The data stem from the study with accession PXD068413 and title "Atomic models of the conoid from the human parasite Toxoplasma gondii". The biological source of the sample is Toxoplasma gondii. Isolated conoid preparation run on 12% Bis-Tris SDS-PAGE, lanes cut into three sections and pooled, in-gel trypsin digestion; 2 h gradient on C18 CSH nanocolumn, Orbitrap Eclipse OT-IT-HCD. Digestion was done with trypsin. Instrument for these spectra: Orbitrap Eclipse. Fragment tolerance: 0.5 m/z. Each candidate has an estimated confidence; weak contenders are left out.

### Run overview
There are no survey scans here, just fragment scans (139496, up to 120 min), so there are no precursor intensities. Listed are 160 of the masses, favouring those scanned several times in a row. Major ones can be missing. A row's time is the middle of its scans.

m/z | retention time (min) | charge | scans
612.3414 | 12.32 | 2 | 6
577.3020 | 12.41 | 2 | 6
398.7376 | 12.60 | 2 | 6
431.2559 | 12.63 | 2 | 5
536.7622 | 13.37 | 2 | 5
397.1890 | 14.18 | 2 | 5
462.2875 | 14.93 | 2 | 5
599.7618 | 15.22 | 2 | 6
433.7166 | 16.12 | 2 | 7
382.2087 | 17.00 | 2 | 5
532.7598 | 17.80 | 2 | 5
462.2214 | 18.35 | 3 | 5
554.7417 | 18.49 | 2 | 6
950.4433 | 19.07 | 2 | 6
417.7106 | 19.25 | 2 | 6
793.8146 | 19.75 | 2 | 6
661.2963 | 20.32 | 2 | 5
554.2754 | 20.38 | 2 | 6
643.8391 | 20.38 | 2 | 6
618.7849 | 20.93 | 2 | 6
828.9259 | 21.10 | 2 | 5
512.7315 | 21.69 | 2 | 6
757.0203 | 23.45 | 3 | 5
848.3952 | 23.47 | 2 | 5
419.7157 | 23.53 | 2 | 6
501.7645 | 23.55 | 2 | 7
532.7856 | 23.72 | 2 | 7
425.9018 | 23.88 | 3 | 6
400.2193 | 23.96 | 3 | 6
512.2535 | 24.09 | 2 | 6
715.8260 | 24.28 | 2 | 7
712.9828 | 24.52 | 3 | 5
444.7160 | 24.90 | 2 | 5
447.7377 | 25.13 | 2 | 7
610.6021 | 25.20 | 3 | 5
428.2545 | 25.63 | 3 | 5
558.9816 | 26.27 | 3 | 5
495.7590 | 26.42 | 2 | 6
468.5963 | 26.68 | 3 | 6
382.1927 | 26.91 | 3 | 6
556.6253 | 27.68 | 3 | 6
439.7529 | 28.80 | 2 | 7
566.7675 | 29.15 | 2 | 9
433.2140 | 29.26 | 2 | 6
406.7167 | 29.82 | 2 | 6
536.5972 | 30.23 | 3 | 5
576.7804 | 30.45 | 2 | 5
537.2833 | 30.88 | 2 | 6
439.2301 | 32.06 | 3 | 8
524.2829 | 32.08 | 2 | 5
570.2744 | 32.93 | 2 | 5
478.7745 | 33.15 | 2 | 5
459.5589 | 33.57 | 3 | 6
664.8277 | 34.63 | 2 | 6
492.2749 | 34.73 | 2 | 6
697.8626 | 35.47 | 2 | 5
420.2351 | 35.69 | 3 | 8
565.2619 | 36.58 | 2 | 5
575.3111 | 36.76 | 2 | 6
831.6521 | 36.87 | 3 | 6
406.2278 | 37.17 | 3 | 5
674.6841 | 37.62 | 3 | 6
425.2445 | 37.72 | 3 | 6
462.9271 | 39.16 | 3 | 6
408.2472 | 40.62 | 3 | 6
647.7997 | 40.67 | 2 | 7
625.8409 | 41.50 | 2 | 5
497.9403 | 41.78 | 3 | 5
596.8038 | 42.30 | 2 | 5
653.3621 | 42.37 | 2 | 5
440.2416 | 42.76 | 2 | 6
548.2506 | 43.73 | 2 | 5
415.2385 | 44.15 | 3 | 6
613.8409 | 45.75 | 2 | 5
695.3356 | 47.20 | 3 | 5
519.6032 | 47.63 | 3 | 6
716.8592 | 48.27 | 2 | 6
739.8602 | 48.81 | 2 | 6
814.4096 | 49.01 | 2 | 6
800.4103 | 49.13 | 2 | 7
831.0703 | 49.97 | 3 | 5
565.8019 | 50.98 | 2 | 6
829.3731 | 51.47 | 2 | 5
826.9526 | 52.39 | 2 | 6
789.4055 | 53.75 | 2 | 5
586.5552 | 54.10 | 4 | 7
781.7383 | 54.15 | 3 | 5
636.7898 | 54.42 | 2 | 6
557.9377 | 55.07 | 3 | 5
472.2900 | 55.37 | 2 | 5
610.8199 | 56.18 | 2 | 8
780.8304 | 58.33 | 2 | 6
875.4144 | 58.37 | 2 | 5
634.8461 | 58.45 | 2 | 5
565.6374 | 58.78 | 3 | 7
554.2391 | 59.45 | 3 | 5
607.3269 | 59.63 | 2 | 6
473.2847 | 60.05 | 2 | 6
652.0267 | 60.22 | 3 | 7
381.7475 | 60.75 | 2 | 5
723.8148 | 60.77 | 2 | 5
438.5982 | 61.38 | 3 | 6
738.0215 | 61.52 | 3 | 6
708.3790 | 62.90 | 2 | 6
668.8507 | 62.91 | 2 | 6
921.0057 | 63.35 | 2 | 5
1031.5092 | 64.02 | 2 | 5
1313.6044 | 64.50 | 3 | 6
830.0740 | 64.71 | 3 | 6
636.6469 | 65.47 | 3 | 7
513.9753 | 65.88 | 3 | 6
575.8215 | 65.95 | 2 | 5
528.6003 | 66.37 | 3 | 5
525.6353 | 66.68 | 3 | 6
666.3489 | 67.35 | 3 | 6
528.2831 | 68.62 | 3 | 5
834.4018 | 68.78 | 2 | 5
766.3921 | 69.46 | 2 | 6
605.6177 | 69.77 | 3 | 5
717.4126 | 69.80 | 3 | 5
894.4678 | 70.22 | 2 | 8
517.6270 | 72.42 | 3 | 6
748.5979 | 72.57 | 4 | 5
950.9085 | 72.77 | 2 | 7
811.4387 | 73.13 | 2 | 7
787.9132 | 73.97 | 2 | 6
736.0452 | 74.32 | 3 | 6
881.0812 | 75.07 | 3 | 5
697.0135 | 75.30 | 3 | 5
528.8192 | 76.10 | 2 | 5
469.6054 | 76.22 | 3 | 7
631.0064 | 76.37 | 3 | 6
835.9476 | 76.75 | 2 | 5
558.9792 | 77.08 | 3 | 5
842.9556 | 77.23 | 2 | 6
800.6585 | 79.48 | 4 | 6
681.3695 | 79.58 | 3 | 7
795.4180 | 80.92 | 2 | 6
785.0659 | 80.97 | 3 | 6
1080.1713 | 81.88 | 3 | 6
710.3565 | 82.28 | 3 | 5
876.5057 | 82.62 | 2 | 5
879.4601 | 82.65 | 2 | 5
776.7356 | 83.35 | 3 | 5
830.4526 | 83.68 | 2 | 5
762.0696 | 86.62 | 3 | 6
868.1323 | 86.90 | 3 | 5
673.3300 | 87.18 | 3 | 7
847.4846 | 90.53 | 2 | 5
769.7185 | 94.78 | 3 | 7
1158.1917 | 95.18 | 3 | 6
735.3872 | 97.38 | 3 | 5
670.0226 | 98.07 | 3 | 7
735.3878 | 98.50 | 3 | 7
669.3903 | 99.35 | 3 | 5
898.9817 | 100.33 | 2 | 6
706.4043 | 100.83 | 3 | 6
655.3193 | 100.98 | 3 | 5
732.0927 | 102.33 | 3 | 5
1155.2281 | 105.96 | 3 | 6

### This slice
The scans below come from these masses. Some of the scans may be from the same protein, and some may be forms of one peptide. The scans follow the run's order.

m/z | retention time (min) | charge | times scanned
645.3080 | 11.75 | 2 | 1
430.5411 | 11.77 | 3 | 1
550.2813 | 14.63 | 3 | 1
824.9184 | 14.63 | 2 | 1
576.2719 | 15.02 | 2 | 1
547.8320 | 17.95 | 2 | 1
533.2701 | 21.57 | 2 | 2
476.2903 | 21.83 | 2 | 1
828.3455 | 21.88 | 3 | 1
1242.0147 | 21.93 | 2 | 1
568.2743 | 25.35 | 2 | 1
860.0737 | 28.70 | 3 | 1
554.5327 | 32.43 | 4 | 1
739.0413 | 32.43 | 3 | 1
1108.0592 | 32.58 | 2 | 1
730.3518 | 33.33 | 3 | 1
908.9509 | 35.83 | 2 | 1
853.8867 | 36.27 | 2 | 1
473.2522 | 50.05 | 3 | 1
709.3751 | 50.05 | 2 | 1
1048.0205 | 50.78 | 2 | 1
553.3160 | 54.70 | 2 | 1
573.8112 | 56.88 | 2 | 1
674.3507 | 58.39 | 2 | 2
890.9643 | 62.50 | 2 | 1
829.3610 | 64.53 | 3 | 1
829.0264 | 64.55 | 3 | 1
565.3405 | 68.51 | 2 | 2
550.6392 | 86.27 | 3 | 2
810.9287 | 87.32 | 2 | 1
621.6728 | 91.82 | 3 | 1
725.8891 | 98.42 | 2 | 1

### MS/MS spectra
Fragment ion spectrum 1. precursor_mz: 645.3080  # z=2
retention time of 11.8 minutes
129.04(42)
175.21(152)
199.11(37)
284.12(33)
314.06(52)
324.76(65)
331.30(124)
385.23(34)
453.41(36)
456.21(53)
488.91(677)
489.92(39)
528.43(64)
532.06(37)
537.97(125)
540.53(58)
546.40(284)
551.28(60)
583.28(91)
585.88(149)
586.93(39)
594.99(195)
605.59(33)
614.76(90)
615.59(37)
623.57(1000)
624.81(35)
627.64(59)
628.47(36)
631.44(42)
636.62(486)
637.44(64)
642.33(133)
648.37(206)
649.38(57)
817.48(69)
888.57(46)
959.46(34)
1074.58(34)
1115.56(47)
Fragment matches:
* 175.21 = y1 +R
* 331.30 = y2 +R
* 648.37 = y5 +STE
* 453.41 = y8++ +AAD
* 488.91 = y9++ +A
* 546.40 = y10++ +D
* 594.99 = y11++ +P
* 199.11 = b2 +TP
* 314.06 = b3 +D
* 385.23 = b4 +A
* 456.21 = b5 +A
* 642.33 = b7 +AD
* 1115.56 = b11
* 631.44 = y5-NH3
* 817.48 = y7-NH3
* 888.57 = y8-NH3
* 1074.58 = y10-NH3
* 585.88 = y11-H2O++
* 636.62 = parent-H2O++
* 649.38 = y5 M+1
Matches:
1. TPDAAADSTERR (prob. 99%)
Protein: LETM1 family protein (TGME49_288400, S8EWP8)

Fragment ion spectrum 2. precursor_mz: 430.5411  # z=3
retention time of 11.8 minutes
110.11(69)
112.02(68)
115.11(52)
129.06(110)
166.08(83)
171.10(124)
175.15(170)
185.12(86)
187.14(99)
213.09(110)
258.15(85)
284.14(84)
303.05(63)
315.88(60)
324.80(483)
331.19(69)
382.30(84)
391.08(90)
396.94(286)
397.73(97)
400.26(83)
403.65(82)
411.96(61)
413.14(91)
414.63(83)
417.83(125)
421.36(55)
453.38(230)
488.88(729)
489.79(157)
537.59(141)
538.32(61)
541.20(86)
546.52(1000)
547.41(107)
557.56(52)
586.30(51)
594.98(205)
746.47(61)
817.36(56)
Same neutral mass as scan 1, at another charge and at about the same time. The peaks in common include scan 1's y1, y2, y8++, y9++, y10++ and y11++.
Fragment matches:
* 175.15 = y1 +R
* 331.19 = y2 +R
* 166.08 = y2++
* 324.80 = y5++ +STE
* 382.30 = y6++ +D
* 417.83 = y7++ +A
* 453.38 = y8++ +A
* 488.88 = y9++ +A
* 546.52 = y10++ +D
* 594.98 = y11++ +P
* 396.94 = y11+++
* 817.36 = y7-NH3
* 171.10 = a2
Matches:
1. TPDAAADSTERR (prob. 99%)
Protein: LETM1 family protein (TGME49_288400, S8EWP8)

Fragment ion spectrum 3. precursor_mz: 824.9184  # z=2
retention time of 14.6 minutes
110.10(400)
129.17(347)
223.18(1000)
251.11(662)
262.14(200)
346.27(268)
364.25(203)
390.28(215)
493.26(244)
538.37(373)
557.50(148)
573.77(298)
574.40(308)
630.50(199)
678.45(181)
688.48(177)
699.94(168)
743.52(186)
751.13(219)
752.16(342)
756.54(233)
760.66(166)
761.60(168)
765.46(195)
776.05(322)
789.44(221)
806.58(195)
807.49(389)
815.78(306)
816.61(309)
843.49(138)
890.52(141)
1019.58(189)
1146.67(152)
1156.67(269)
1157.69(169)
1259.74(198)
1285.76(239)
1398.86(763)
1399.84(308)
Fragment matches:
* 262.14 = y2 +DK
* 390.28 = y3 +K
* 574.40 = y5 +AL
* 890.52 = y8 +SND
* 1019.58 = y9 +E
* 1156.67 = y10 +H
* 1285.76 = y11 +E
* 1398.86 = y12 +I
* 699.94 = y12++
* 756.54 = y13++ +I
* 251.11 = b2 +HI
* 364.25 = b3 +I
* 493.26 = b4 +E
* 630.50 = b5 +H
* 538.37 = b9++
* 1146.67 = b10 +A
* 573.77 = b10++
* 1259.74 = b11 +L
* 752.16 = b13++ +KD
* 129.17 = y1-H2O
* 557.50 = y5-NH3
* 346.27 = b3-H2O
* 223.18 = a2
* 815.78 = parent-H2O++
* 1157.69 = y10 M+1
* 1399.84 = y12 M+1
Matches:
1. HIIEHESNDALKDK (prob. 99%)
Protein: LETM1 family protein (TGME49_288400, S8EWP8)

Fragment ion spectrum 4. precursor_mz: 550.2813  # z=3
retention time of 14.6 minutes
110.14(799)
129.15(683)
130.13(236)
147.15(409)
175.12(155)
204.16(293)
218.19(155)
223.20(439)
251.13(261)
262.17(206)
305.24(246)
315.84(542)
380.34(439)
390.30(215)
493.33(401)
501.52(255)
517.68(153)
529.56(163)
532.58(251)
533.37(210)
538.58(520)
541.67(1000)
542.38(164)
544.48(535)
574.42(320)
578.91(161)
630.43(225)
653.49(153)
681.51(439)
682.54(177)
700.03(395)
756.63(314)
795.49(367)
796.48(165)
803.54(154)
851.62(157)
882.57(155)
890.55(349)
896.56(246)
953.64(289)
The same neutral mass as scan 3, at another charge and at about the same time. The peaks in common include that scan's b5, b9++, y2, y3, y5, y8, y12++ and y13++.
Fragment matches:
* 147.15 = y1 +K
* 262.17 = y2 +D
* 390.30 = y3 +K
* 574.42 = y5 +AL
* 803.54 = y7 +ND
* 890.55 = y8 +S
* 578.91 = y10++ +HE
* 700.03 = y12++ +IE
* 756.63 = y13++ +I
* 251.13 = b2 +HI
* 493.33 = b4 +IE
* 630.43 = b5 +H
* 315.84 = b5++
* 380.34 = b6++ +E
* 538.58 = b9++ +SND
* 129.15 = y1-H2O
* 223.20 = a2
* 544.48 = parent-H2O+++
* 110.14 = imm. H
Matches:
1. HIIEHESNDALKDK (prob. 99%)
Protein: LETM1 family protein (TGME49_288400, S8EWP8)

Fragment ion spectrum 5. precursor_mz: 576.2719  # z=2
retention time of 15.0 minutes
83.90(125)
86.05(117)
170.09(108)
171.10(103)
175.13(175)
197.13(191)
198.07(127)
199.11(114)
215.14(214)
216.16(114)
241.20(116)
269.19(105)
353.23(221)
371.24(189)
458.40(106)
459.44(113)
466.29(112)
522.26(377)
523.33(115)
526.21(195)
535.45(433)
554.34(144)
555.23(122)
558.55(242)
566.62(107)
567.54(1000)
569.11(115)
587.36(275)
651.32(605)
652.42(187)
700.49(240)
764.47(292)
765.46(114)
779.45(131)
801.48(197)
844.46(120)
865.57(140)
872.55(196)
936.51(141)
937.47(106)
Fragment matches:
* 175.13 = y1 +R
* 522.26 = y4 +AM(ox)E
* 651.32 = y5 +E
* 764.47 = y6 +L
* 865.57 = y7 +T
* 936.51 = y8 +A
* 216.16 = b2 +QS
* 269.19 = b3-H2O
* 371.24 = b4-NH3
* 567.54 = parent-H2O++
* 86.05 = imm. L/I
* 523.33 = y4 M+1
* 652.42 = y5 M+1
* 765.46 = y6 M+1
* 937.47 = y8 M+1
Matches:
1. QSATLEAM(ox)ER (prob. 99%)
Protein: LETM1 family protein (TGME49_288400, S8EWP8)

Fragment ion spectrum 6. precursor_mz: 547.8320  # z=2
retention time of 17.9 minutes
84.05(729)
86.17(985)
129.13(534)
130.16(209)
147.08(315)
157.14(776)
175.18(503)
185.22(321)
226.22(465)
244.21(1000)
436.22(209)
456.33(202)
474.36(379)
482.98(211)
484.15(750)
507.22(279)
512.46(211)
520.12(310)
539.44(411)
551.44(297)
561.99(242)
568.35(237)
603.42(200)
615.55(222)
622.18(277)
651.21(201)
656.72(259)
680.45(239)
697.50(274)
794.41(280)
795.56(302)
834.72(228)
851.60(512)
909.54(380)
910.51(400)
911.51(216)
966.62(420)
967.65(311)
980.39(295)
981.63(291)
Fragment matches:
* 147.08 = y1 +K
* 244.21 = y2 +P
* 697.50 = y7
* 966.62 = y10 +PAT
* 484.15 = y10++
* 226.22 = b2 +KP
* 851.60 = b9
* 129.13 = y1-H2O
* 680.45 = y7-NH3
* 967.65 = y10 M+1
Matches:
1. KPATPGVTVPK (prob. 99%)
Protein: Splicing factor 3b, subunit 3, putative (TGME49_230960, A0A125YIG4)

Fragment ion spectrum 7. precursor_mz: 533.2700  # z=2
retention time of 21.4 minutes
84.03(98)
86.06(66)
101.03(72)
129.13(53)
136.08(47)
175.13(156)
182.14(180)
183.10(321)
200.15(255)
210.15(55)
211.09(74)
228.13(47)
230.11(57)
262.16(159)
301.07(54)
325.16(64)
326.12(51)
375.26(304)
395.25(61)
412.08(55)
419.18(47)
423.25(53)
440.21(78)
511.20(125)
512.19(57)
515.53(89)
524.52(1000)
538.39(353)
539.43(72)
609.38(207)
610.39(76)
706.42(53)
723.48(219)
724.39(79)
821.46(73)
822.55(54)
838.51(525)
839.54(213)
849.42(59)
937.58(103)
Fragment matches:
* 175.13 = y1 +R
* 262.16 = y2 +S
* 375.26 = y3 +L
* 538.39 = y4 +Y
* 609.38 = y5 +A
* 723.48 = y6 +N
* 838.51 = y7 +D
* 937.58 = y8 +V
* 228.13 = b2 +QV
* 706.42 = y6-NH3
* 821.46 = y7-NH3
* 210.15 = b2-H2O
* 211.09 = b2-NH3
* 325.16 = b3-H2O
* 440.21 = b4-NH3
* 511.20 = b5-NH3
* 101.03 = a1
* 200.15 = a2
* 524.52 = parent-H2O++
* 86.06 = imm. L/I
* 136.08 = imm. Y
* 512.19 = b5-NH3 M+1
* 539.43 = y4 M+1
* 610.39 = y5 M+1
* 724.39 = y6 M+1
* 839.54 = y7 M+1
Matches:
1. QVDNAYLSR (prob. 99%)
Protein: LETM1 family protein (TGME49_288400, S8EWP8)

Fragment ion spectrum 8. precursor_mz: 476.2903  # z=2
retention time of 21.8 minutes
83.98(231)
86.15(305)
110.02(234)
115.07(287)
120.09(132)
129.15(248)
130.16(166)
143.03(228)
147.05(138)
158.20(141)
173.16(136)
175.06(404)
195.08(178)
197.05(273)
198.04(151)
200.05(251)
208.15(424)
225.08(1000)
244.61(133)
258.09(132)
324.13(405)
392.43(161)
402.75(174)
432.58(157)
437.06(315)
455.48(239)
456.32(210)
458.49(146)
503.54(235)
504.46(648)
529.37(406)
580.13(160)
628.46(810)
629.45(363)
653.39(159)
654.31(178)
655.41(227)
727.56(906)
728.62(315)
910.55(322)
Fragment matches:
* 175.06 = y1 +R
* 529.37 = y4 +LQL
* 628.46 = y5 +V
* 727.56 = y6 +V
* 225.08 = b2 +SH
* 324.13 = b3 +V
* 197.05 = a2
* 86.15 = imm. L/I
* 110.02 = imm. H
* 629.45 = y5 M+1
* 728.62 = y6 M+1
Matches:
1. SHVVLQLR (prob. 98%)
Protein: LETM1 family protein (TGME49_288400, S8EWP8)

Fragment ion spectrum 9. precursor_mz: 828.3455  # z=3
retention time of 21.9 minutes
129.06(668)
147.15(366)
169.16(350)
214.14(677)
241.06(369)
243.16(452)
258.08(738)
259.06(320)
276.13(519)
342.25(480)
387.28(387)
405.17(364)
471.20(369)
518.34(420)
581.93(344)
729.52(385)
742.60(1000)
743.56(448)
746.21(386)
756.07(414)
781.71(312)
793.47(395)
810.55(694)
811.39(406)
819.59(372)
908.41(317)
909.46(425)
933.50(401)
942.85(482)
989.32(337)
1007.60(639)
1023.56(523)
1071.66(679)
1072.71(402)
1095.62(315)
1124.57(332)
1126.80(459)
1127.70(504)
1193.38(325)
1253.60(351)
Fragment matches:
* 147.15 = y1 +K
* 276.13 = y2 +E
* 405.17 = y3 +E
* 518.34 = y4 +L
* 793.47 = y6 +M(ox)Q
* 908.41 = y7 +D
* 1023.56 = y8 +D
* 1124.57 = y9 +T
* 1253.60 = y10 +E
* 756.07 = y12++ +KE
* 942.85 = y15++ +EED
* 1071.66 = y17++ +EE
* 214.14 = b2 +VN
* 342.25 = b3 +Q
* 471.20 = b4 +E
Matches:
1. VNQEEEEDKEETDDM(ox)QLEEK (prob. 99%)
Protein: Splicing factor 3b, subunit 3, putative (TGME49_230960, A0A125YIG4)

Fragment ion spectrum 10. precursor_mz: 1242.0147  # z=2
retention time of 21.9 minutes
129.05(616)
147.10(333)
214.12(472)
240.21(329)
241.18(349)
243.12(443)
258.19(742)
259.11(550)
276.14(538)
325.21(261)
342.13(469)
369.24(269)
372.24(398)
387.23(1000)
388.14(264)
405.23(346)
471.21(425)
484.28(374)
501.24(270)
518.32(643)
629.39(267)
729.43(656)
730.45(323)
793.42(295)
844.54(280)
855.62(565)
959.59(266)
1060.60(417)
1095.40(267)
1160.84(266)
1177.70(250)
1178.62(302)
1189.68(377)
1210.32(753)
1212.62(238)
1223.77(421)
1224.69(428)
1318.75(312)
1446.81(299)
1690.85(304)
Same neutral mass as scan 9, in a different charge state and at about the same time. Shared peaks include that scan's b2, b3, b4, y1, y2, y3, y4 and y6.
Fragment matches:
* 147.10 = y1 +K
* 276.14 = y2 +E
* 405.23 = y3 +E
* 518.32 = y4 +L
* 793.42 = y6 +M(ox)Q
* 214.12 = b2 +VN
* 342.13 = b3 +Q
* 471.21 = b4 +E
* 729.43 = b6 +EE
* 129.05 = y1-H2O
* 258.19 = y2-H2O
* 387.23 = y3-H2O
* 501.24 = y4-NH3
* 629.39 = y5-NH3
* 325.21 = b3-NH3
* 1212.62 = b10-H2O
* 1095.40 = b18-H2O++
* 730.45 = b6 M+1
Matches:
1. VNQEEEEDKEETDDM(ox)QLEEK (prob. 99%)
Protein: Splicing factor 3b, subunit 3, putative (TGME49_230960, A0A125YIG4)

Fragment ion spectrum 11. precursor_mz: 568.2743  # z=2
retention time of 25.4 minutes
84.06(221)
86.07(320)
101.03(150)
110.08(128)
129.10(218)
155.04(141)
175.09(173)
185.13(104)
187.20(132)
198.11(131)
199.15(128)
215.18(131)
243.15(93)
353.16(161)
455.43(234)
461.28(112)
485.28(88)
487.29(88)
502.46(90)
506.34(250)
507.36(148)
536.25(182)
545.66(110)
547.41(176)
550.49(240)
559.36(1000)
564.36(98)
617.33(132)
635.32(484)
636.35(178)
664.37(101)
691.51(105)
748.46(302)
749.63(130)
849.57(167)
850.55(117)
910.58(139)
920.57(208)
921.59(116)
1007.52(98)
Relative to scan 5, this peptide measures about 16.00 Da lighter. Shared peaks include that scan's y1. Shifted by that mass: scan 5's y4 to 506.34, y5 to 635.32, y6 to 748.46, y7 to 849.57, y8 to 920.57.
Fragment matches:
* 175.09 = y1 +R
* 506.34 = y4 +AME
* 635.32 = y5 +E
* 748.46 = y6 +L
* 849.57 = y7 +T
* 920.57 = y8 +A
* 1007.52 = y9 +S
* 617.33 = y5-H2O
* 198.11 = b2-H2O
* 559.36 = parent-H2O++
* 86.07 = imm. L/I
* 636.35 = y5 M+1
* 749.63 = y6 M+1
* 850.55 = y7 M+1
* 921.59 = y8 M+1
Matches:
1. QSATLEAMER (prob. 99%)
Protein: LETM1 family protein (TGME49_288400, S8EWP8)

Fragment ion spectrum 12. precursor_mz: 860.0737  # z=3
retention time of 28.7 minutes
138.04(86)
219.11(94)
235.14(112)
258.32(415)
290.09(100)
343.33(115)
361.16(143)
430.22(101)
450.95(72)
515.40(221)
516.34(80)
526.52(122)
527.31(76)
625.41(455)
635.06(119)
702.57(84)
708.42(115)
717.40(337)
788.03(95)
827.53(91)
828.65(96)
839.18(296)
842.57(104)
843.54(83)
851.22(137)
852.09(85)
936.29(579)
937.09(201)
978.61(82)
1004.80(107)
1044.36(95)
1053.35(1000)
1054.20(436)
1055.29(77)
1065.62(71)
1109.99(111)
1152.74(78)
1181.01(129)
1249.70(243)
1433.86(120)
Fragment matches:
* 515.40 = y4
* 258.32 = y4++
* 450.95 = y9++
* 936.29 = y20++
* 1004.80 = y21++ +H
* 1053.35 = y22++ +P
* 702.57 = y22+++
* 1109.99 = y23++ +L
* 1181.01 = y25++ +AA
* 219.11 = b2 +AM(ox)
* 290.09 = b3 +A
* 361.16 = b4 +A
* 625.41 = b13++
* 708.42 = b7 or y15++
* 1044.36 = y22-H2O++ or y22-NH3++
* 516.34 = y4 M+1
Matches:
1. AM(ox)AALPHPSAAESQAGGDAAGADPSRR (prob. 90%)
Protein: Splicing factor 3b, subunit 3, putative (TGME49_230960, A0A125YIG4)

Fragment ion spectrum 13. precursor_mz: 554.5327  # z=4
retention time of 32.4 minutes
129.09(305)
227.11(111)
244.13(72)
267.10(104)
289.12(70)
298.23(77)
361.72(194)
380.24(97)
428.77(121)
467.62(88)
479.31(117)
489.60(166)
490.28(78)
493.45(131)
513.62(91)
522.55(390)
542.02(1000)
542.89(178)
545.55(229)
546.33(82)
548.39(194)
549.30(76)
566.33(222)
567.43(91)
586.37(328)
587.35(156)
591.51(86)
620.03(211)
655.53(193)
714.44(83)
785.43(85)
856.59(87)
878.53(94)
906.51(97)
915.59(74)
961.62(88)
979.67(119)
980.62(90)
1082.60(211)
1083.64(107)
Fragment matches:
* 289.12 = y2 +NR
* 586.37 = y5 +PAE
* 714.44 = y6 +K
* 785.43 = y7 +A
* 856.59 = y8 +A
* 428.77 = y8++
* 493.45 = y9++ +E
* 1082.60 = y10 +P
* 542.02 = y10++
* 591.51 = y11++ +V
* 620.03 = y12++ +G
* 655.53 = y13++ +A
* 267.10 = b2 +EH
* 380.24 = b3 +L
* 479.31 = b4 +V
* 566.33 = b5 +S
* 906.51 = b9
* 548.39 = b5-H2O
* 549.30 = b5-H2O M+1
* 587.35 = y5 M+1
* 1083.64 = y10 M+1
Matches:
1. EHLVSPAGDAGVPEAAKPAENR (prob. 99%)
Protein: LETM1 family protein (TGME49_288400, S8EWP8)

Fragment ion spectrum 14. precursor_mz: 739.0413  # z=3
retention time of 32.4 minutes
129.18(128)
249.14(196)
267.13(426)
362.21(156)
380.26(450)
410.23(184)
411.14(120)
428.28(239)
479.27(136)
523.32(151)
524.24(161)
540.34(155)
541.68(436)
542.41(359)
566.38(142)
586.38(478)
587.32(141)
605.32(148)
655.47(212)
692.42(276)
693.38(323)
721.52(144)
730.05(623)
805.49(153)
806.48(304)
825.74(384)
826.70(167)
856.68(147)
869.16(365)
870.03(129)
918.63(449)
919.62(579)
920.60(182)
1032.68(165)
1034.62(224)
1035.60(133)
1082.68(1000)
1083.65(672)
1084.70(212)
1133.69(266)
Same neutral mass as scan 13, at another charge and at about the same time. Recurring here: that scan's b2, b3, b4, b5, y5, y8, y10 and y13++.
Fragment matches:
* 586.38 = y5
* 856.68 = y8 +AAK
* 1082.68 = y10 +PE
* 655.47 = y13++ +AGV
* 825.74 = y17++
* 869.16 = y18++ +S
* 918.63 = y19++ +V
* 267.13 = b2 +EH
* 380.26 = b3 +L
* 479.27 = b4 +V
* 566.38 = b5 +S
* 1034.62 = b11
* 1133.69 = b12 +V
* 249.14 = b2-H2O
* 362.21 = b3-H2O
* 806.48 = b17-H2O++
* 587.32 = y5 M+1
* 1035.60 = b11 M+1
* 1083.65 = y10 M+1
Matches:
1. EHLVSPAGDAGVPEAAKPAENR (prob. 90%)
Protein: LETM1 family protein (TGME49_288400, S8EWP8)

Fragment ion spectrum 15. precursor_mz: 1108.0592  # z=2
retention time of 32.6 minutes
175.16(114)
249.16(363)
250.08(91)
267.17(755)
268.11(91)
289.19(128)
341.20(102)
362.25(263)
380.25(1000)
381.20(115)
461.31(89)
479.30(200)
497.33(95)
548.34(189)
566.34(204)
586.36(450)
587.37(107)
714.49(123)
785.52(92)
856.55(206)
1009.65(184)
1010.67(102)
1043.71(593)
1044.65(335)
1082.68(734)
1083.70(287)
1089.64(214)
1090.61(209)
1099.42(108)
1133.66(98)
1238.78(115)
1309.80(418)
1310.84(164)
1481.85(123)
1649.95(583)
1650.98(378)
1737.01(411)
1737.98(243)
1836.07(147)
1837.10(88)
Same neutral mass as scan 14, at another charge and at about the same time. Shared peaks include scan 14's b2, b3, b4, b5, b12, y5, y8 and y10.
Fragment matches:
* 175.16 = y1 +R
* 289.19 = y2 +N
* 586.36 = y5 +PAE
* 714.49 = y6 +K
* 785.52 = y7 +A
* 856.55 = y8 +A
* 1082.68 = y10 +PE
* 1238.78 = y12 +GV
* 1309.80 = y13 +A
* 1481.85 = y15 +GD
* 1649.95 = y17 +PA
* 1737.01 = y18 +S
* 1836.07 = y19 +V
* 1043.71 = y21++ +HL
* 267.17 = b2 +EH
* 380.25 = b3 +L
* 479.30 = b4 +V
* 566.34 = b5 +S
* 1133.66 = b12
* 249.16 = b2-H2O
* 362.25 = b3-H2O
* 461.31 = b4-H2O
* 548.34 = b5-H2O
* 1099.42 = parent-H2O++
* 381.20 = b3 M+1
* 587.37 = y5 M+1
* 1083.70 = y10 M+1
* 1310.84 = y13 M+1
* 1650.98 = y17 M+1
* 1737.98 = y18 M+1
* 1837.10 = y19 M+1
Matches:
1. EHLVSPAGDAGVPEAAKPAENR (prob. 99%)
Protein: LETM1 family protein (TGME49_288400, S8EWP8)

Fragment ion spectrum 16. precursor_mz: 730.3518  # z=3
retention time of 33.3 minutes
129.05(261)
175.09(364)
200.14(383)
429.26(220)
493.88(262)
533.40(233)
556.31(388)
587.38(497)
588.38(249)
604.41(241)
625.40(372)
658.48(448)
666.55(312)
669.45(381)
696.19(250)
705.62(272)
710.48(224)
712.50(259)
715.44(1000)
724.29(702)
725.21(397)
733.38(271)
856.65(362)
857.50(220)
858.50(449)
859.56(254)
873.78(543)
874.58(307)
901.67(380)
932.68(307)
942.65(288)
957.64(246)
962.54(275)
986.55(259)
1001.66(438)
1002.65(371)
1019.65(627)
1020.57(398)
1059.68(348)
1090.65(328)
Fragment matches:
* 175.09 = y1 +R
* 533.40 = y5
* 604.41 = y6 +A
* 733.38 = y7 +E
* 962.54 = y10 +GTA
* 1019.65 = y11 +G
* 1090.65 = y12 +A
* 129.05 = b2 +GA
* 658.48 = b7
* 429.26 = b9++ +AQ
* 986.55 = b10 +E
* 493.88 = b10++
* 705.62 = y22-H2O+++
* 712.50 = b8-NH3
* 1020.57 = y11 M+1
Matches:
1. GASKAENAQELAGGTAEAAAESR (prob. 99%)
Protein: LETM1 family protein (TGME49_288400, S8EWP8)

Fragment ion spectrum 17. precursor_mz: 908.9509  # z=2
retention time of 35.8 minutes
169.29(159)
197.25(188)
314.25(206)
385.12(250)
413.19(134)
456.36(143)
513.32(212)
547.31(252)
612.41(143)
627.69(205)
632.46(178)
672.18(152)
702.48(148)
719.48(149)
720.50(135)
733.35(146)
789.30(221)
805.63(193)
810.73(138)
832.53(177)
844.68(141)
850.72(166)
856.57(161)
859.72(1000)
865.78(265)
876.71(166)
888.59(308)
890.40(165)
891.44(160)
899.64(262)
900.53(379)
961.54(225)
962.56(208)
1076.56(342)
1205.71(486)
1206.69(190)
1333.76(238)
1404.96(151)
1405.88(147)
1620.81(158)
Fragment matches:
* 547.31 = y5
* 719.48 = y7 +GD
* 832.53 = y8 +L
* 961.54 = y9 +E
* 1076.56 = y10 +D
* 1205.71 = y11 +E
* 1333.76 = y12 +K
* 1404.96 = y13 +A
* 1620.81 = y15 +SE
* 859.72 = y16++ +P
* 197.25 = b2 +VP
* 413.19 = b4 +SE
* 612.41 = b6 +AK
* 856.57 = b8 +ED
* 702.48 = y7-NH3
* 850.72 = y16-H2O++
* 169.29 = a2
* 456.36 = a5
* 1206.69 = y11 M+1
* 1405.88 = y13 M+1
Matches:
1. VPSEAKEDELGDTTGLR (prob. 99%)
Protein: Splicing factor 3b, subunit 3, putative (TGME49_230960, A0A125YIG4)

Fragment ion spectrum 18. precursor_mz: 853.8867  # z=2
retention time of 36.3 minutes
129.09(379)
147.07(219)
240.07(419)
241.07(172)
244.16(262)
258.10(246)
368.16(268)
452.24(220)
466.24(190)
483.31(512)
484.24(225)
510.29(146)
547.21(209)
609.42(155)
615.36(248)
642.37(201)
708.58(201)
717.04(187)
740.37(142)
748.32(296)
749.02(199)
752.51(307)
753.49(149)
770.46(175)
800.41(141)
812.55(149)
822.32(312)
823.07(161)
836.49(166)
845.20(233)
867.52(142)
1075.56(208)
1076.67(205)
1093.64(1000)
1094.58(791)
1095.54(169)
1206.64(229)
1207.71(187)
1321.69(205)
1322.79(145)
Fragment matches:
* 147.07 = y1 +K
* 452.24 = y4 +GTF
* 615.36 = y5 +Y
* 752.51 = y6 +H
* 867.52 = y7 +D
* 1093.64 = y9 +PE
* 1206.64 = y10 +L
* 1321.69 = y11 +D
* 258.10 = b2 +EQ
* 129.09 = y1-H2O
* 240.07 = b2-H2O
* 368.16 = b3-H2O
* 483.31 = b4-H2O
* 822.32 = b7-H2O
* 547.21 = y9++ or b9++
* 1075.56 = b9-NH3 or y9-H2O
* 845.20 = parent-H2O++
* 753.49 = y6 M+1
* 1094.58 = y9 M+1
* 1207.71 = y10 M+1
* 1322.79 = y11 M+1
Matches:
1. EQQDLPEDHYGTFK (prob. 99%)
Protein: Splicing factor 3b, subunit 3, putative (TGME49_230960, A0A125YIG4)

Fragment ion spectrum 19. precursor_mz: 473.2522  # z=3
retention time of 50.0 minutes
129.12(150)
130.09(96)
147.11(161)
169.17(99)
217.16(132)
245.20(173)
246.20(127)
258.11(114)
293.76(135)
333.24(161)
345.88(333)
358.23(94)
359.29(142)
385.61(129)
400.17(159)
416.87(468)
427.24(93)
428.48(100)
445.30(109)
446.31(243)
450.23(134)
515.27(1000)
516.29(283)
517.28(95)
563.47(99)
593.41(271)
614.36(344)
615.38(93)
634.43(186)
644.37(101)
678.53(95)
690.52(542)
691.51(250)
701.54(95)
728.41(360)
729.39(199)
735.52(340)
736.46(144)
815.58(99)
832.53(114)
Fragment matches:
* 147.11 = y1 +K
* 246.20 = y2 +V
* 333.24 = y3 +S
* 446.31 = y4 +L
* 593.41 = y5 +F
* 690.52 = y6 +P
* 345.88 = y6++
* 400.17 = b3 +DRQ
* 515.27 = b4 +D
* 258.11 = b4++
* 614.36 = b5 +V
* 728.41 = b6 +N
* 129.12 = y1-H2O
* 516.29 = b4 M+1
* 615.38 = b5 M+1
* 691.51 = y6 M+1
* 729.39 = b6 M+1
Matches:
1. DRQDVNPFLSVK (prob. 99%)
Protein: LETM1 family protein (TGME49_288400, S8EWP8)

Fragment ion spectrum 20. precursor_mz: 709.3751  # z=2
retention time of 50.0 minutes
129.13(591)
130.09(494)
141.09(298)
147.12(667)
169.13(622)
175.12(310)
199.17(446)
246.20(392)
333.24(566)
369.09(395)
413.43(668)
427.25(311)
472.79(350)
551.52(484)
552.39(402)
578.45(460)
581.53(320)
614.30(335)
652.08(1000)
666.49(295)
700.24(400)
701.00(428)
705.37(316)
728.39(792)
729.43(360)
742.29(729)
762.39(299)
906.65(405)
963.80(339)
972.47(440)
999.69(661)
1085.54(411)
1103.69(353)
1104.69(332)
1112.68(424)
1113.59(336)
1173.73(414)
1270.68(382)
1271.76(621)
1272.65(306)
Same neutral mass as scan 19, in a different charge state and at about the same time. Recurring here: scan 19's b5, b6, y1, y2 and y3.
Fragment matches:
* 147.12 = y1 +K
* 246.20 = y2 +V
* 333.24 = y3 +S
* 652.08 = y11++
* 614.30 = b5
* 728.39 = b6 +N
* 972.47 = b8 +PF
* 1085.54 = b9 +L
* 1271.76 = b11 +SV
* 129.13 = y1-H2O
* 700.24 = parent-H2O++
* 729.43 = b6 M+1
* 1272.65 = b11 M+1
Matches:
1. DRQDVNPFLSVK (prob. 99%)
Protein: LETM1 family protein (TGME49_288400, S8EWP8)

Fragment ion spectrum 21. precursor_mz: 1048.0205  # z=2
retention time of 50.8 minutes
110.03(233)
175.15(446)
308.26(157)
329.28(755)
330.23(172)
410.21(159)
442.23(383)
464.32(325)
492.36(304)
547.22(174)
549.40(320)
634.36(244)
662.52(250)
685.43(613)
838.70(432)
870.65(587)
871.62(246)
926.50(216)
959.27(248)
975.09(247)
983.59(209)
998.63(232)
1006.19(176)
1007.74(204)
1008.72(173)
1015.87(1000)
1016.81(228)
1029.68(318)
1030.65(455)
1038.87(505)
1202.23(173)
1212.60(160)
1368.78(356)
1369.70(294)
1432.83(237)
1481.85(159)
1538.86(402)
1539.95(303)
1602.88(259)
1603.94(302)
Fragment matches:
* 175.15 = y1 +R
* 329.28 = y3 +PG
* 442.23 = y4 +L
* 685.43 = y6 +NE
* 1432.83 = y13
* 1602.88 = y15 +GL
* 870.65 = y16++ +H
* 492.36 = b4
* 549.40 = b5 +G
* 662.52 = b6 +L
* 634.36 = a6
* 1038.87 = parent-H2O++
* 110.03 = imm. H
* 1603.94 = y15 M+1
Matches:
1. ILQHGLGVEEM(ox)ADNELPGR with an M+1 precursor (prob. 99%)
Protein: Splicing factor 3b, subunit 3, putative (TGME49_230960, A0A125YIG4)

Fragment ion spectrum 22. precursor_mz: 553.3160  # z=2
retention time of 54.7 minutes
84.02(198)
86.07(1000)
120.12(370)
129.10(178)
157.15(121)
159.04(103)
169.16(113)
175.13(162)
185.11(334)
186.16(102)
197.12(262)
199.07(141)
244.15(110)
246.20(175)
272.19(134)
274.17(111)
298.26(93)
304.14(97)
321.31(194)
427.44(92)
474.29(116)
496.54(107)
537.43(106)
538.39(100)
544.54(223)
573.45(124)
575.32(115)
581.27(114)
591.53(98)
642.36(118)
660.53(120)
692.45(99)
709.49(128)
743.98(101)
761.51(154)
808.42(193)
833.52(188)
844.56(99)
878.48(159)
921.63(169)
Fragment matches:
* 581.27 = y5
* 709.49 = y6 +Q
* 808.42 = y7 +V
* 921.63 = y8 +I
* 185.11 = b2 +LA
* 298.26 = b3 +I
* 129.10 = y1-H2O
* 157.15 = a2
* 544.54 = parent-H2O++
* 120.12 = imm. F
Matches:
1. LAIVQFSAEK (prob. 99%)
Protein: Splicing factor 3b, subunit 3, putative (TGME49_230960, A0A125YIG4)

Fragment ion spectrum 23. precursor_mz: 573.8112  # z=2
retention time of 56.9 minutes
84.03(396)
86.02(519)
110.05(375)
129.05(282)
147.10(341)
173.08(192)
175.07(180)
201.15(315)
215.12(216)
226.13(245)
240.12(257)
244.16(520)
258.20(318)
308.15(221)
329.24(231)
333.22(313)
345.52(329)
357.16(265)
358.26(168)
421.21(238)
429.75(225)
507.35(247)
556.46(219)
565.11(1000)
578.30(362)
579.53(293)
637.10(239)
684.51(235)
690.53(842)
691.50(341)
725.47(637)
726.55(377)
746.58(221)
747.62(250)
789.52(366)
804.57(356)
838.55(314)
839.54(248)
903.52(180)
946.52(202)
Against scan 19, the neutral mass is about 271.13 Da lighter. Recurring here: scan 19's y1, y3 and y6. Moved by the same mass: that scan's b4 to 244.16 (b2 here).
Fragment matches:
* 147.10 = y1 +K
* 333.22 = y3 +SV
* 690.53 = y6 +PFL
* 804.57 = y7 +N
* 903.52 = y8 +V
* 244.16 = b2 +QD
* 226.13 = b2-H2O
* 565.11 = parent-H2O++
* 86.02 = imm. L/I
* 691.50 = y6 M+1
Matches:
1. QDVNPFLSVK (prob. 98%)
Protein: LETM1 family protein (TGME49_288400, S8EWP8)

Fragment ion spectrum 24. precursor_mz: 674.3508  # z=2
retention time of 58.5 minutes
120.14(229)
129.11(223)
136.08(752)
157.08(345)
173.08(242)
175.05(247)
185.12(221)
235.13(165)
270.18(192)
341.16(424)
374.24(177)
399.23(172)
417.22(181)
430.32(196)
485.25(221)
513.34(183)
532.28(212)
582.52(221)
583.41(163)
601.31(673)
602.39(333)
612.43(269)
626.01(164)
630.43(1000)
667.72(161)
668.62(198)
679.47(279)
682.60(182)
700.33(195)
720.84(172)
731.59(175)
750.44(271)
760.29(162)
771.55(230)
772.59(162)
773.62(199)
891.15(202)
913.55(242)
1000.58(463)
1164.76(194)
Fragment matches:
* 532.28 = y5
* 679.47 = y6 +F
* 750.44 = y7 +A
* 913.55 = y8 +Y
* 1000.58 = y9 +S
* 582.52 = y10++ +Y
* 185.12 = b2 +LA
* 129.11 = y1-H2O
* 417.22 = b4-H2O
* 157.08 = a2
* 120.14 = imm. F
* 136.08 = imm. Y
Matches:
1. LAYSYAFAQSVK (prob. 99%)
Protein: YagE family protein (TGME49_268630, A0A125YNR4)

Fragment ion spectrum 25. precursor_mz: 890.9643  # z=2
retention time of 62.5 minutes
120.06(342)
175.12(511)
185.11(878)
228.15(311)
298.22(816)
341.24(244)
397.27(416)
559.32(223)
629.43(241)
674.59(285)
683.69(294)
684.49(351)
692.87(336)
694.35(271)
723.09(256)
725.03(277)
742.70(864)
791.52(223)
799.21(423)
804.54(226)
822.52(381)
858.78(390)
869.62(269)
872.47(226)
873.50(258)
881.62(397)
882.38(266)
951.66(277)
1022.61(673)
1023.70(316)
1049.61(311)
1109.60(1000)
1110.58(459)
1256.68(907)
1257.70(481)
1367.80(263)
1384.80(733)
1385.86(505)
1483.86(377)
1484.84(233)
Compared with scan 22, this peptide measures about 675.30 Da heavier. Recurring here: scan 22's b2 and b3. Shifted by that mass: that scan's y5 to 1256.68 (y10 here), y6 to 1384.80 (y11 here), y7 to 1483.86 (y12 here).
Fragment matches:
* 175.12 = y1 +R
* 694.35 = y5
* 822.52 = y6 +K
* 951.66 = y7 +E
* 1022.61 = y8 +A
* 1109.60 = y9 +S
* 1256.68 = y10 +F
* 1384.80 = y11 +Q
* 692.87 = y11++
* 1483.86 = y12 +V
* 742.70 = y12++
* 799.21 = y13++ +I
* 185.11 = b2 +LA
* 298.22 = b3 +I
* 397.27 = b4 +V
* 804.54 = y6-H2O
* 1367.80 = y11-NH3
* 881.62 = parent-H2O++
* 120.06 = imm. F
* 1023.70 = y8 M+1
* 1110.58 = y9 M+1
* 1257.70 = y10 M+1
* 1385.86 = y11 M+1
* 1484.84 = y12 M+1
Matches:
1. LAIVQFSAEKNEFER (prob. 99%)
Protein: Splicing factor 3b, subunit 3, putative (TGME49_230960, A0A125YIG4)

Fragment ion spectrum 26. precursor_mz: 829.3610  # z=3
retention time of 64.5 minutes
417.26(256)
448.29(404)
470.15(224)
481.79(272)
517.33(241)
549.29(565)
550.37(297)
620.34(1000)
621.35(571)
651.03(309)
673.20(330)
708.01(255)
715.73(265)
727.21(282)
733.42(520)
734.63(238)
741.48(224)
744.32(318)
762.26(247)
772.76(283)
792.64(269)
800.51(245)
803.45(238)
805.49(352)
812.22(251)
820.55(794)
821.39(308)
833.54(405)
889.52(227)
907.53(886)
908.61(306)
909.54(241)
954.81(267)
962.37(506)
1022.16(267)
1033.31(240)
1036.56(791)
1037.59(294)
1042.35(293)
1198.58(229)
Fragment matches:
* 448.29 = y4
* 549.29 = y5 +T
* 620.34 = y6 +A
* 733.42 = y7 +L
* 820.55 = y8 +S
* 907.53 = y9 +S
* 1036.56 = y10 +E
* 727.21 = y14++
* 762.26 = b8
* 962.37 = b10 +AE
* 481.79 = b10++
* 1033.31 = b11 +A
* 517.33 = b11++
* 833.54 = b17++
* 803.45 = y8-NH3
* 744.32 = b8-H2O
* 821.39 = y8 M+1
* 908.61 = y9 M+1
* 1037.59 = y10 M+1
Matches:
1. EGM(ox)GNGEAAEAESSLESSLATGESR with an M+1 precursor (prob. 90%)
Protein: LETM1 family protein (TGME49_288400, S8EWP8)

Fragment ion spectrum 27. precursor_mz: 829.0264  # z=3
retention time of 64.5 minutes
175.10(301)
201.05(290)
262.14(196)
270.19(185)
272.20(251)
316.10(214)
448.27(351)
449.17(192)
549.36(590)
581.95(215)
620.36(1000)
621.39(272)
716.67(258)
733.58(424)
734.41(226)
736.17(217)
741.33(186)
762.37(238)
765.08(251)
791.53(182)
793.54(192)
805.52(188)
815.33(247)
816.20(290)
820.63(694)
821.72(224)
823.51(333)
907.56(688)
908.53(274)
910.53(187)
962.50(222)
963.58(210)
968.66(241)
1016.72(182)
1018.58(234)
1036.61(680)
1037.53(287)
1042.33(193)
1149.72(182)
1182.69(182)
Fragment matches:
* 175.10 = y1 +R
* 262.14 = y2 +S
* 448.27 = y4 +GE
* 549.36 = y5 +T
* 620.36 = y6 +A
* 733.58 = y7 +L
* 820.63 = y8 +S
* 907.56 = y9 +S
* 1036.61 = y10 +E
* 1149.72 = y11 +L
* 762.37 = b8
* 581.95 = b12++
* 1018.58 = y10-H2O
* 316.10 = b3-H2O
* 815.33 = b9-H2O
* 962.50 = b10 or y19++
* 823.51 = parent-H2O+++
* 621.39 = y6 M+1
* 821.72 = y8 M+1
* 908.53 = y9 M+1
* 1037.53 = y10 M+1
Matches:
1. EGM(ox)GNGEAAEAESSLESSLATGESR (prob. 99%)
Protein: LETM1 family protein (TGME49_288400, S8EWP8)

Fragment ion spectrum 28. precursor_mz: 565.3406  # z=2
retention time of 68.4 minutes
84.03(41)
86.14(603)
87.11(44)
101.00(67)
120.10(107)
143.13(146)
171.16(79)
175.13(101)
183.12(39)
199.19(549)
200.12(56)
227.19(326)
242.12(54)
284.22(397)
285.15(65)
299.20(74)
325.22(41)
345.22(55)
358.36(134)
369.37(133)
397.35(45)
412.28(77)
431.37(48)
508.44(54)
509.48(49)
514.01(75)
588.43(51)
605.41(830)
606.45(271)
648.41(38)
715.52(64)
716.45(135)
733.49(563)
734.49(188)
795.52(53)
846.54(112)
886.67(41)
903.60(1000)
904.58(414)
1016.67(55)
Fragment matches:
* 175.13 = y1 +R
* 345.22 = y3 +GL
* 605.41 = y5 +PY
* 733.49 = y6 +Q
* 846.54 = y7 +I
* 903.60 = y8 +G
* 1016.67 = y9 +L
* 227.19 = b2 +LL
* 284.22 = b3 +G
* 397.35 = b4 +I
* 588.43 = y5-NH3
* 715.52 = y6-H2O
* 716.45 = y6-NH3
* 886.67 = y8-NH3
* 199.19 = a2
* 369.37 = a4
* 606.45 = y5 M+1
* 734.49 = y6 M+1
* 904.58 = y8 M+1
Matches:
1. LLGIQPYGLR (prob. 99%)
Protein: LETM1 family protein (TGME49_288400, S8EWP8)

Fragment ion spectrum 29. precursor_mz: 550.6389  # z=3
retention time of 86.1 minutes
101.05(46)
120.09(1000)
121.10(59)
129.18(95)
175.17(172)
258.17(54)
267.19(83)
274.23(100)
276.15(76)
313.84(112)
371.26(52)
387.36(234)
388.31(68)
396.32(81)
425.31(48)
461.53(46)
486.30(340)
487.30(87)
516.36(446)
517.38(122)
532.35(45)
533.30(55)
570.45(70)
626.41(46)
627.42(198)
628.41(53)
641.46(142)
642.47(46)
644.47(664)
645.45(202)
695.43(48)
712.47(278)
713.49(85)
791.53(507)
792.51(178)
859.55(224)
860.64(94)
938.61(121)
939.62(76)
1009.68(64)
Fragment matches:
* 175.17 = y1 +R
* 274.23 = y2 +V
* 387.36 = y3 +L
* 516.36 = y4 +E
* 644.47 = y5 +Q
* 791.53 = y6 +F
* 396.32 = y6++
* 938.61 = y7 +F
* 1009.68 = y8 +A
* 570.45 = b5
* 641.46 = b6 +A
* 712.47 = b7 +A
* 859.55 = b8 +F
* 626.41 = y5-H2O
* 627.42 = y5-NH3
* 695.43 = b7-NH3
* 120.09 = imm. F
* 388.31 = y3 M+1
* 517.38 = y4 M+1
* 628.41 = y5-NH3 M+1
* 642.47 = b6 M+1
* 645.45 = y5 M+1
* 713.49 = b7 M+1
* 792.51 = y6 M+1
* 860.64 = b8 M+1
* 939.62 = y7 M+1
Matches:
1. AKQELAAFFQELVR (prob. 99%)
Protein: LETM1 family protein (TGME49_288400, S8EWP8)

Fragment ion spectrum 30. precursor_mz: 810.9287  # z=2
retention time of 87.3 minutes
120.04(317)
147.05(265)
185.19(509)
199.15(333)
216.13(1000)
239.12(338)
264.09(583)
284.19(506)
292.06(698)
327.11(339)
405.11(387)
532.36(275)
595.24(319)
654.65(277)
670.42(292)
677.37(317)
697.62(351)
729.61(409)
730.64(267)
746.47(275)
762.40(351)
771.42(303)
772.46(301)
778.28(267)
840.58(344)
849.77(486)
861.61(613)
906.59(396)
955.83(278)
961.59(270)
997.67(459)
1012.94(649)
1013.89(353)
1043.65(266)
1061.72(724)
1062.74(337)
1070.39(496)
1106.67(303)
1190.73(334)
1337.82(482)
Fragment matches:
* 762.40 = y6
* 861.61 = y7 +V
* 1061.72 = y9 +TV
* 1190.73 = y10 +E
* 1337.82 = y11 +F
* 185.19 = b2 +LA
* 284.19 = b3 +V
* 1043.65 = y9-H2O
* 532.36 = a5
* 120.04 = imm. F
* 1062.74 = y9 M+1
Matches:
1. LAVFETVVDETIER (prob. 90%)
Protein: YagE family protein (TGME49_268630, A0A125YNR4)

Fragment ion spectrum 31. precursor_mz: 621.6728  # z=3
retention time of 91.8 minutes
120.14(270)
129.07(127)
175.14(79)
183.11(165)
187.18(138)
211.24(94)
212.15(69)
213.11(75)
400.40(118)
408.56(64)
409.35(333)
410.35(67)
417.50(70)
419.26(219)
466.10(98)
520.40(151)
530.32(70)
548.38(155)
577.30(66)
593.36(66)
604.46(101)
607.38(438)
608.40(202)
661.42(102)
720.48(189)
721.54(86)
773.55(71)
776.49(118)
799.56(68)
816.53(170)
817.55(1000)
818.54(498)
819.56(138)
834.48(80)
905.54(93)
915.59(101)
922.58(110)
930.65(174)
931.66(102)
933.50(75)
Fragment matches:
* 175.14 = y1 +R
* 187.18 = y3++ +TP
* 520.40 = y4 +F
* 607.38 = y5 +S
* 720.48 = y6 +L
* 817.55 = y7 +P
* 930.65 = y8 +L
* 466.10 = y8++
* 548.38 = b5
* 834.48 = b8 +GQT
* 933.50 = b9 +V
* 799.56 = y7-H2O
* 773.55 = y14-H2O++
* 530.32 = b5-H2O
* 915.59 = b9-H2O
* 577.30 = a6
* 120.14 = imm. F
* 608.40 = y5 M+1
* 721.54 = y6 M+1
* 818.54 = y7 M+1
* 931.66 = y8 M+1
Matches:
1. LGETFGQTVLPLSFTPR (prob. 99%)
Protein: Splicing factor 3b, subunit 3, putative (TGME49_230960, A0A125YIG4)

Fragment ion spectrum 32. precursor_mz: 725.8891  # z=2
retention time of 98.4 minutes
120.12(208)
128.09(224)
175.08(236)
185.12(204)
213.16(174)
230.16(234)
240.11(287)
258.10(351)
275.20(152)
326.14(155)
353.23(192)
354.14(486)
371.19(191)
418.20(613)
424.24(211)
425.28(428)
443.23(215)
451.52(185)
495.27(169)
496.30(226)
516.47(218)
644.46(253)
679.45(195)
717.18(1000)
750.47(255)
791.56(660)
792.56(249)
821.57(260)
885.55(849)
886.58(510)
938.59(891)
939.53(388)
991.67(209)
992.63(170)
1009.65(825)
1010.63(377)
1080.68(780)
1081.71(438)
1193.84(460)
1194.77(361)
Relative to scan 29, this peptide measures about 199.13 Da lighter. Recurring here: that scan's y1, y4, y5, y6, y7 and y8. Moved by the same mass: scan 29's b5 to 371.19 (b3 here).
Fragment matches:
* 175.08 = y1 +R
* 516.47 = y4 +ELV
* 644.46 = y5 +Q
* 791.56 = y6 +F
* 938.59 = y7 +F
* 1009.65 = y8 +A
* 1080.68 = y9 +A
* 1193.84 = y10 +L
* 258.10 = b2 +QE
* 371.19 = b3 +L
* 991.67 = y8-H2O
* 240.11 = b2-H2O
* 353.23 = b3-H2O
* 424.24 = b4-H2O
* 425.28 = b4-NH3
* 495.27 = b5-H2O
* 496.30 = b5-NH3
* 230.16 = a2
* 717.18 = parent-H2O++
* 120.12 = imm. F
* 792.56 = y6 M+1
* 939.53 = y7 M+1
* 1010.63 = y8 M+1
* 1081.71 = y9 M+1
* 1194.77 = y10 M+1
Matches:
1. QELAAFFQELVR (prob. 99%)
Protein: LETM1 family protein (TGME49_288400, S8EWP8)

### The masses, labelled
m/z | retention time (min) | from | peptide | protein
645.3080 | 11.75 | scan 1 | TPDAAADSTERR | LETM1 family protein (S8EWP8)
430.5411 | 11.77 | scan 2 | TPDAAADSTERR | LETM1 family protein (S8EWP8)
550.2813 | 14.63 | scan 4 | HIIEHESNDALKDK | LETM1 family protein (S8EWP8)
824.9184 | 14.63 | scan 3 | HIIEHESNDALKDK | LETM1 family protein (S8EWP8)
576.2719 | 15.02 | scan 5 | QSATLEAM(ox)ER | LETM1 family protein (S8EWP8)
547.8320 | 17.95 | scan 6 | KPATPGVTVPK | Splicing factor 3b, subunit 3, putative (A0A125YIG4)
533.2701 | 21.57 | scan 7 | QVDNAYLSR | LETM1 family protein (S8EWP8)
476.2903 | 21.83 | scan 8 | SHVVLQLR | LETM1 family protein (S8EWP8)
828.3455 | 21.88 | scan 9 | VNQEEEEDKEETDDM(ox)QLEEK | Splicing factor 3b, subunit 3, putative (A0A125YIG4)
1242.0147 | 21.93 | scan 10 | VNQEEEEDKEETDDM(ox)QLEEK | Splicing factor 3b, subunit 3, putative (A0A125YIG4)
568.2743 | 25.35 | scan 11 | QSATLEAMER | LETM1 family protein (S8EWP8)
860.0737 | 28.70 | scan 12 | AM(ox)AALPHPSAAESQAGGDAAGADPSRR | Splicing factor 3b, subunit 3, putative (A0A125YIG4)
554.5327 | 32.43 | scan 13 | EHLVSPAGDAGVPEAAKPAENR | LETM1 family protein (S8EWP8)
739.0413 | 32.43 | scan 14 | EHLVSPAGDAGVPEAAKPAENR | LETM1 family protein (S8EWP8)
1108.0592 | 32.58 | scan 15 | EHLVSPAGDAGVPEAAKPAENR | LETM1 family protein (S8EWP8)
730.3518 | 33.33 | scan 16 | GASKAENAQELAGGTAEAAAESR | LETM1 family protein (S8EWP8)
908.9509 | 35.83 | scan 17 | VPSEAKEDELGDTTGLR | Splicing factor 3b, subunit 3, putative (A0A125YIG4)
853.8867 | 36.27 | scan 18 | EQQDLPEDHYGTFK | Splicing factor 3b, subunit 3, putative (A0A125YIG4)
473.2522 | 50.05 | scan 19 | DRQDVNPFLSVK | LETM1 family protein (S8EWP8)
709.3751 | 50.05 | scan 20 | DRQDVNPFLSVK | LETM1 family protein (S8EWP8)
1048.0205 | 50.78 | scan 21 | ILQHGLGVEEM(ox)ADNELPGR with an M+1 precursor | Splicing factor 3b, subunit 3, putative (A0A125YIG4)
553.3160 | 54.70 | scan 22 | LAIVQFSAEK | Splicing factor 3b, subunit 3, putative (A0A125YIG4)
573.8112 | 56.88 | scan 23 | QDVNPFLSVK | LETM1 family protein (S8EWP8)
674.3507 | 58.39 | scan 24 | LAYSYAFAQSVK | YagE family protein (A0A125YNR4)
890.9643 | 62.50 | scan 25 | LAIVQFSAEKNEFER | Splicing factor 3b, subunit 3, putative (A0A125YIG4)
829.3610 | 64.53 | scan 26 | EGM(ox)GNGEAAEAESSLESSLATGESR with an M+1 precursor | LETM1 family protein (S8EWP8)
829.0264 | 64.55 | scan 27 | EGM(ox)GNGEAAEAESSLESSLATGESR | LETM1 family protein (S8EWP8)
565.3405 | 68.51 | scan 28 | LLGIQPYGLR | LETM1 family protein (S8EWP8)
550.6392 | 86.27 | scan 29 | AKQELAAFFQELVR | LETM1 family protein (S8EWP8)
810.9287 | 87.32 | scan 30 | LAVFETVVDETIER | YagE family protein (A0A125YNR4)
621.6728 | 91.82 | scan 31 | LGETFGQTVLPLSFTPR | Splicing factor 3b, subunit 3, putative (A0A125YIG4)
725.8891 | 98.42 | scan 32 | QELAAFFQELVR | LETM1 family protein (S8EWP8)

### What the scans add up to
- Scans 1, 2, 3, 4, 5, 7, 8, 11, 13, 14, 15, 16, 19, 20, 23, 26, 27, 28, 29 and 32: 13 peptides of LETM1 family protein (TGME49_288400, S8EWP8). These scans cover residues 403-411, 415-428, 433-446, 461-472, 501-518, 641-663, 675-686, 699-708 and 741-787 of its 1096 residues.
- Scans 6, 9, 10, 12, 17, 18, 21, 22, 25 and 31: 9 peptides of Splicing factor 3b, subunit 3, putative (TGME49_230960, A0A125YIG4). These scans cover residues 87-101, 195-205, 435-453, 770-813, 844-877 and 1075-1091 of its 1233 residues.
- Scans 24 and 30: 2 peptides of YagE family protein (TGME49_268630, A0A125YNR4). These scans cover residues 196-221 of its 350 residues.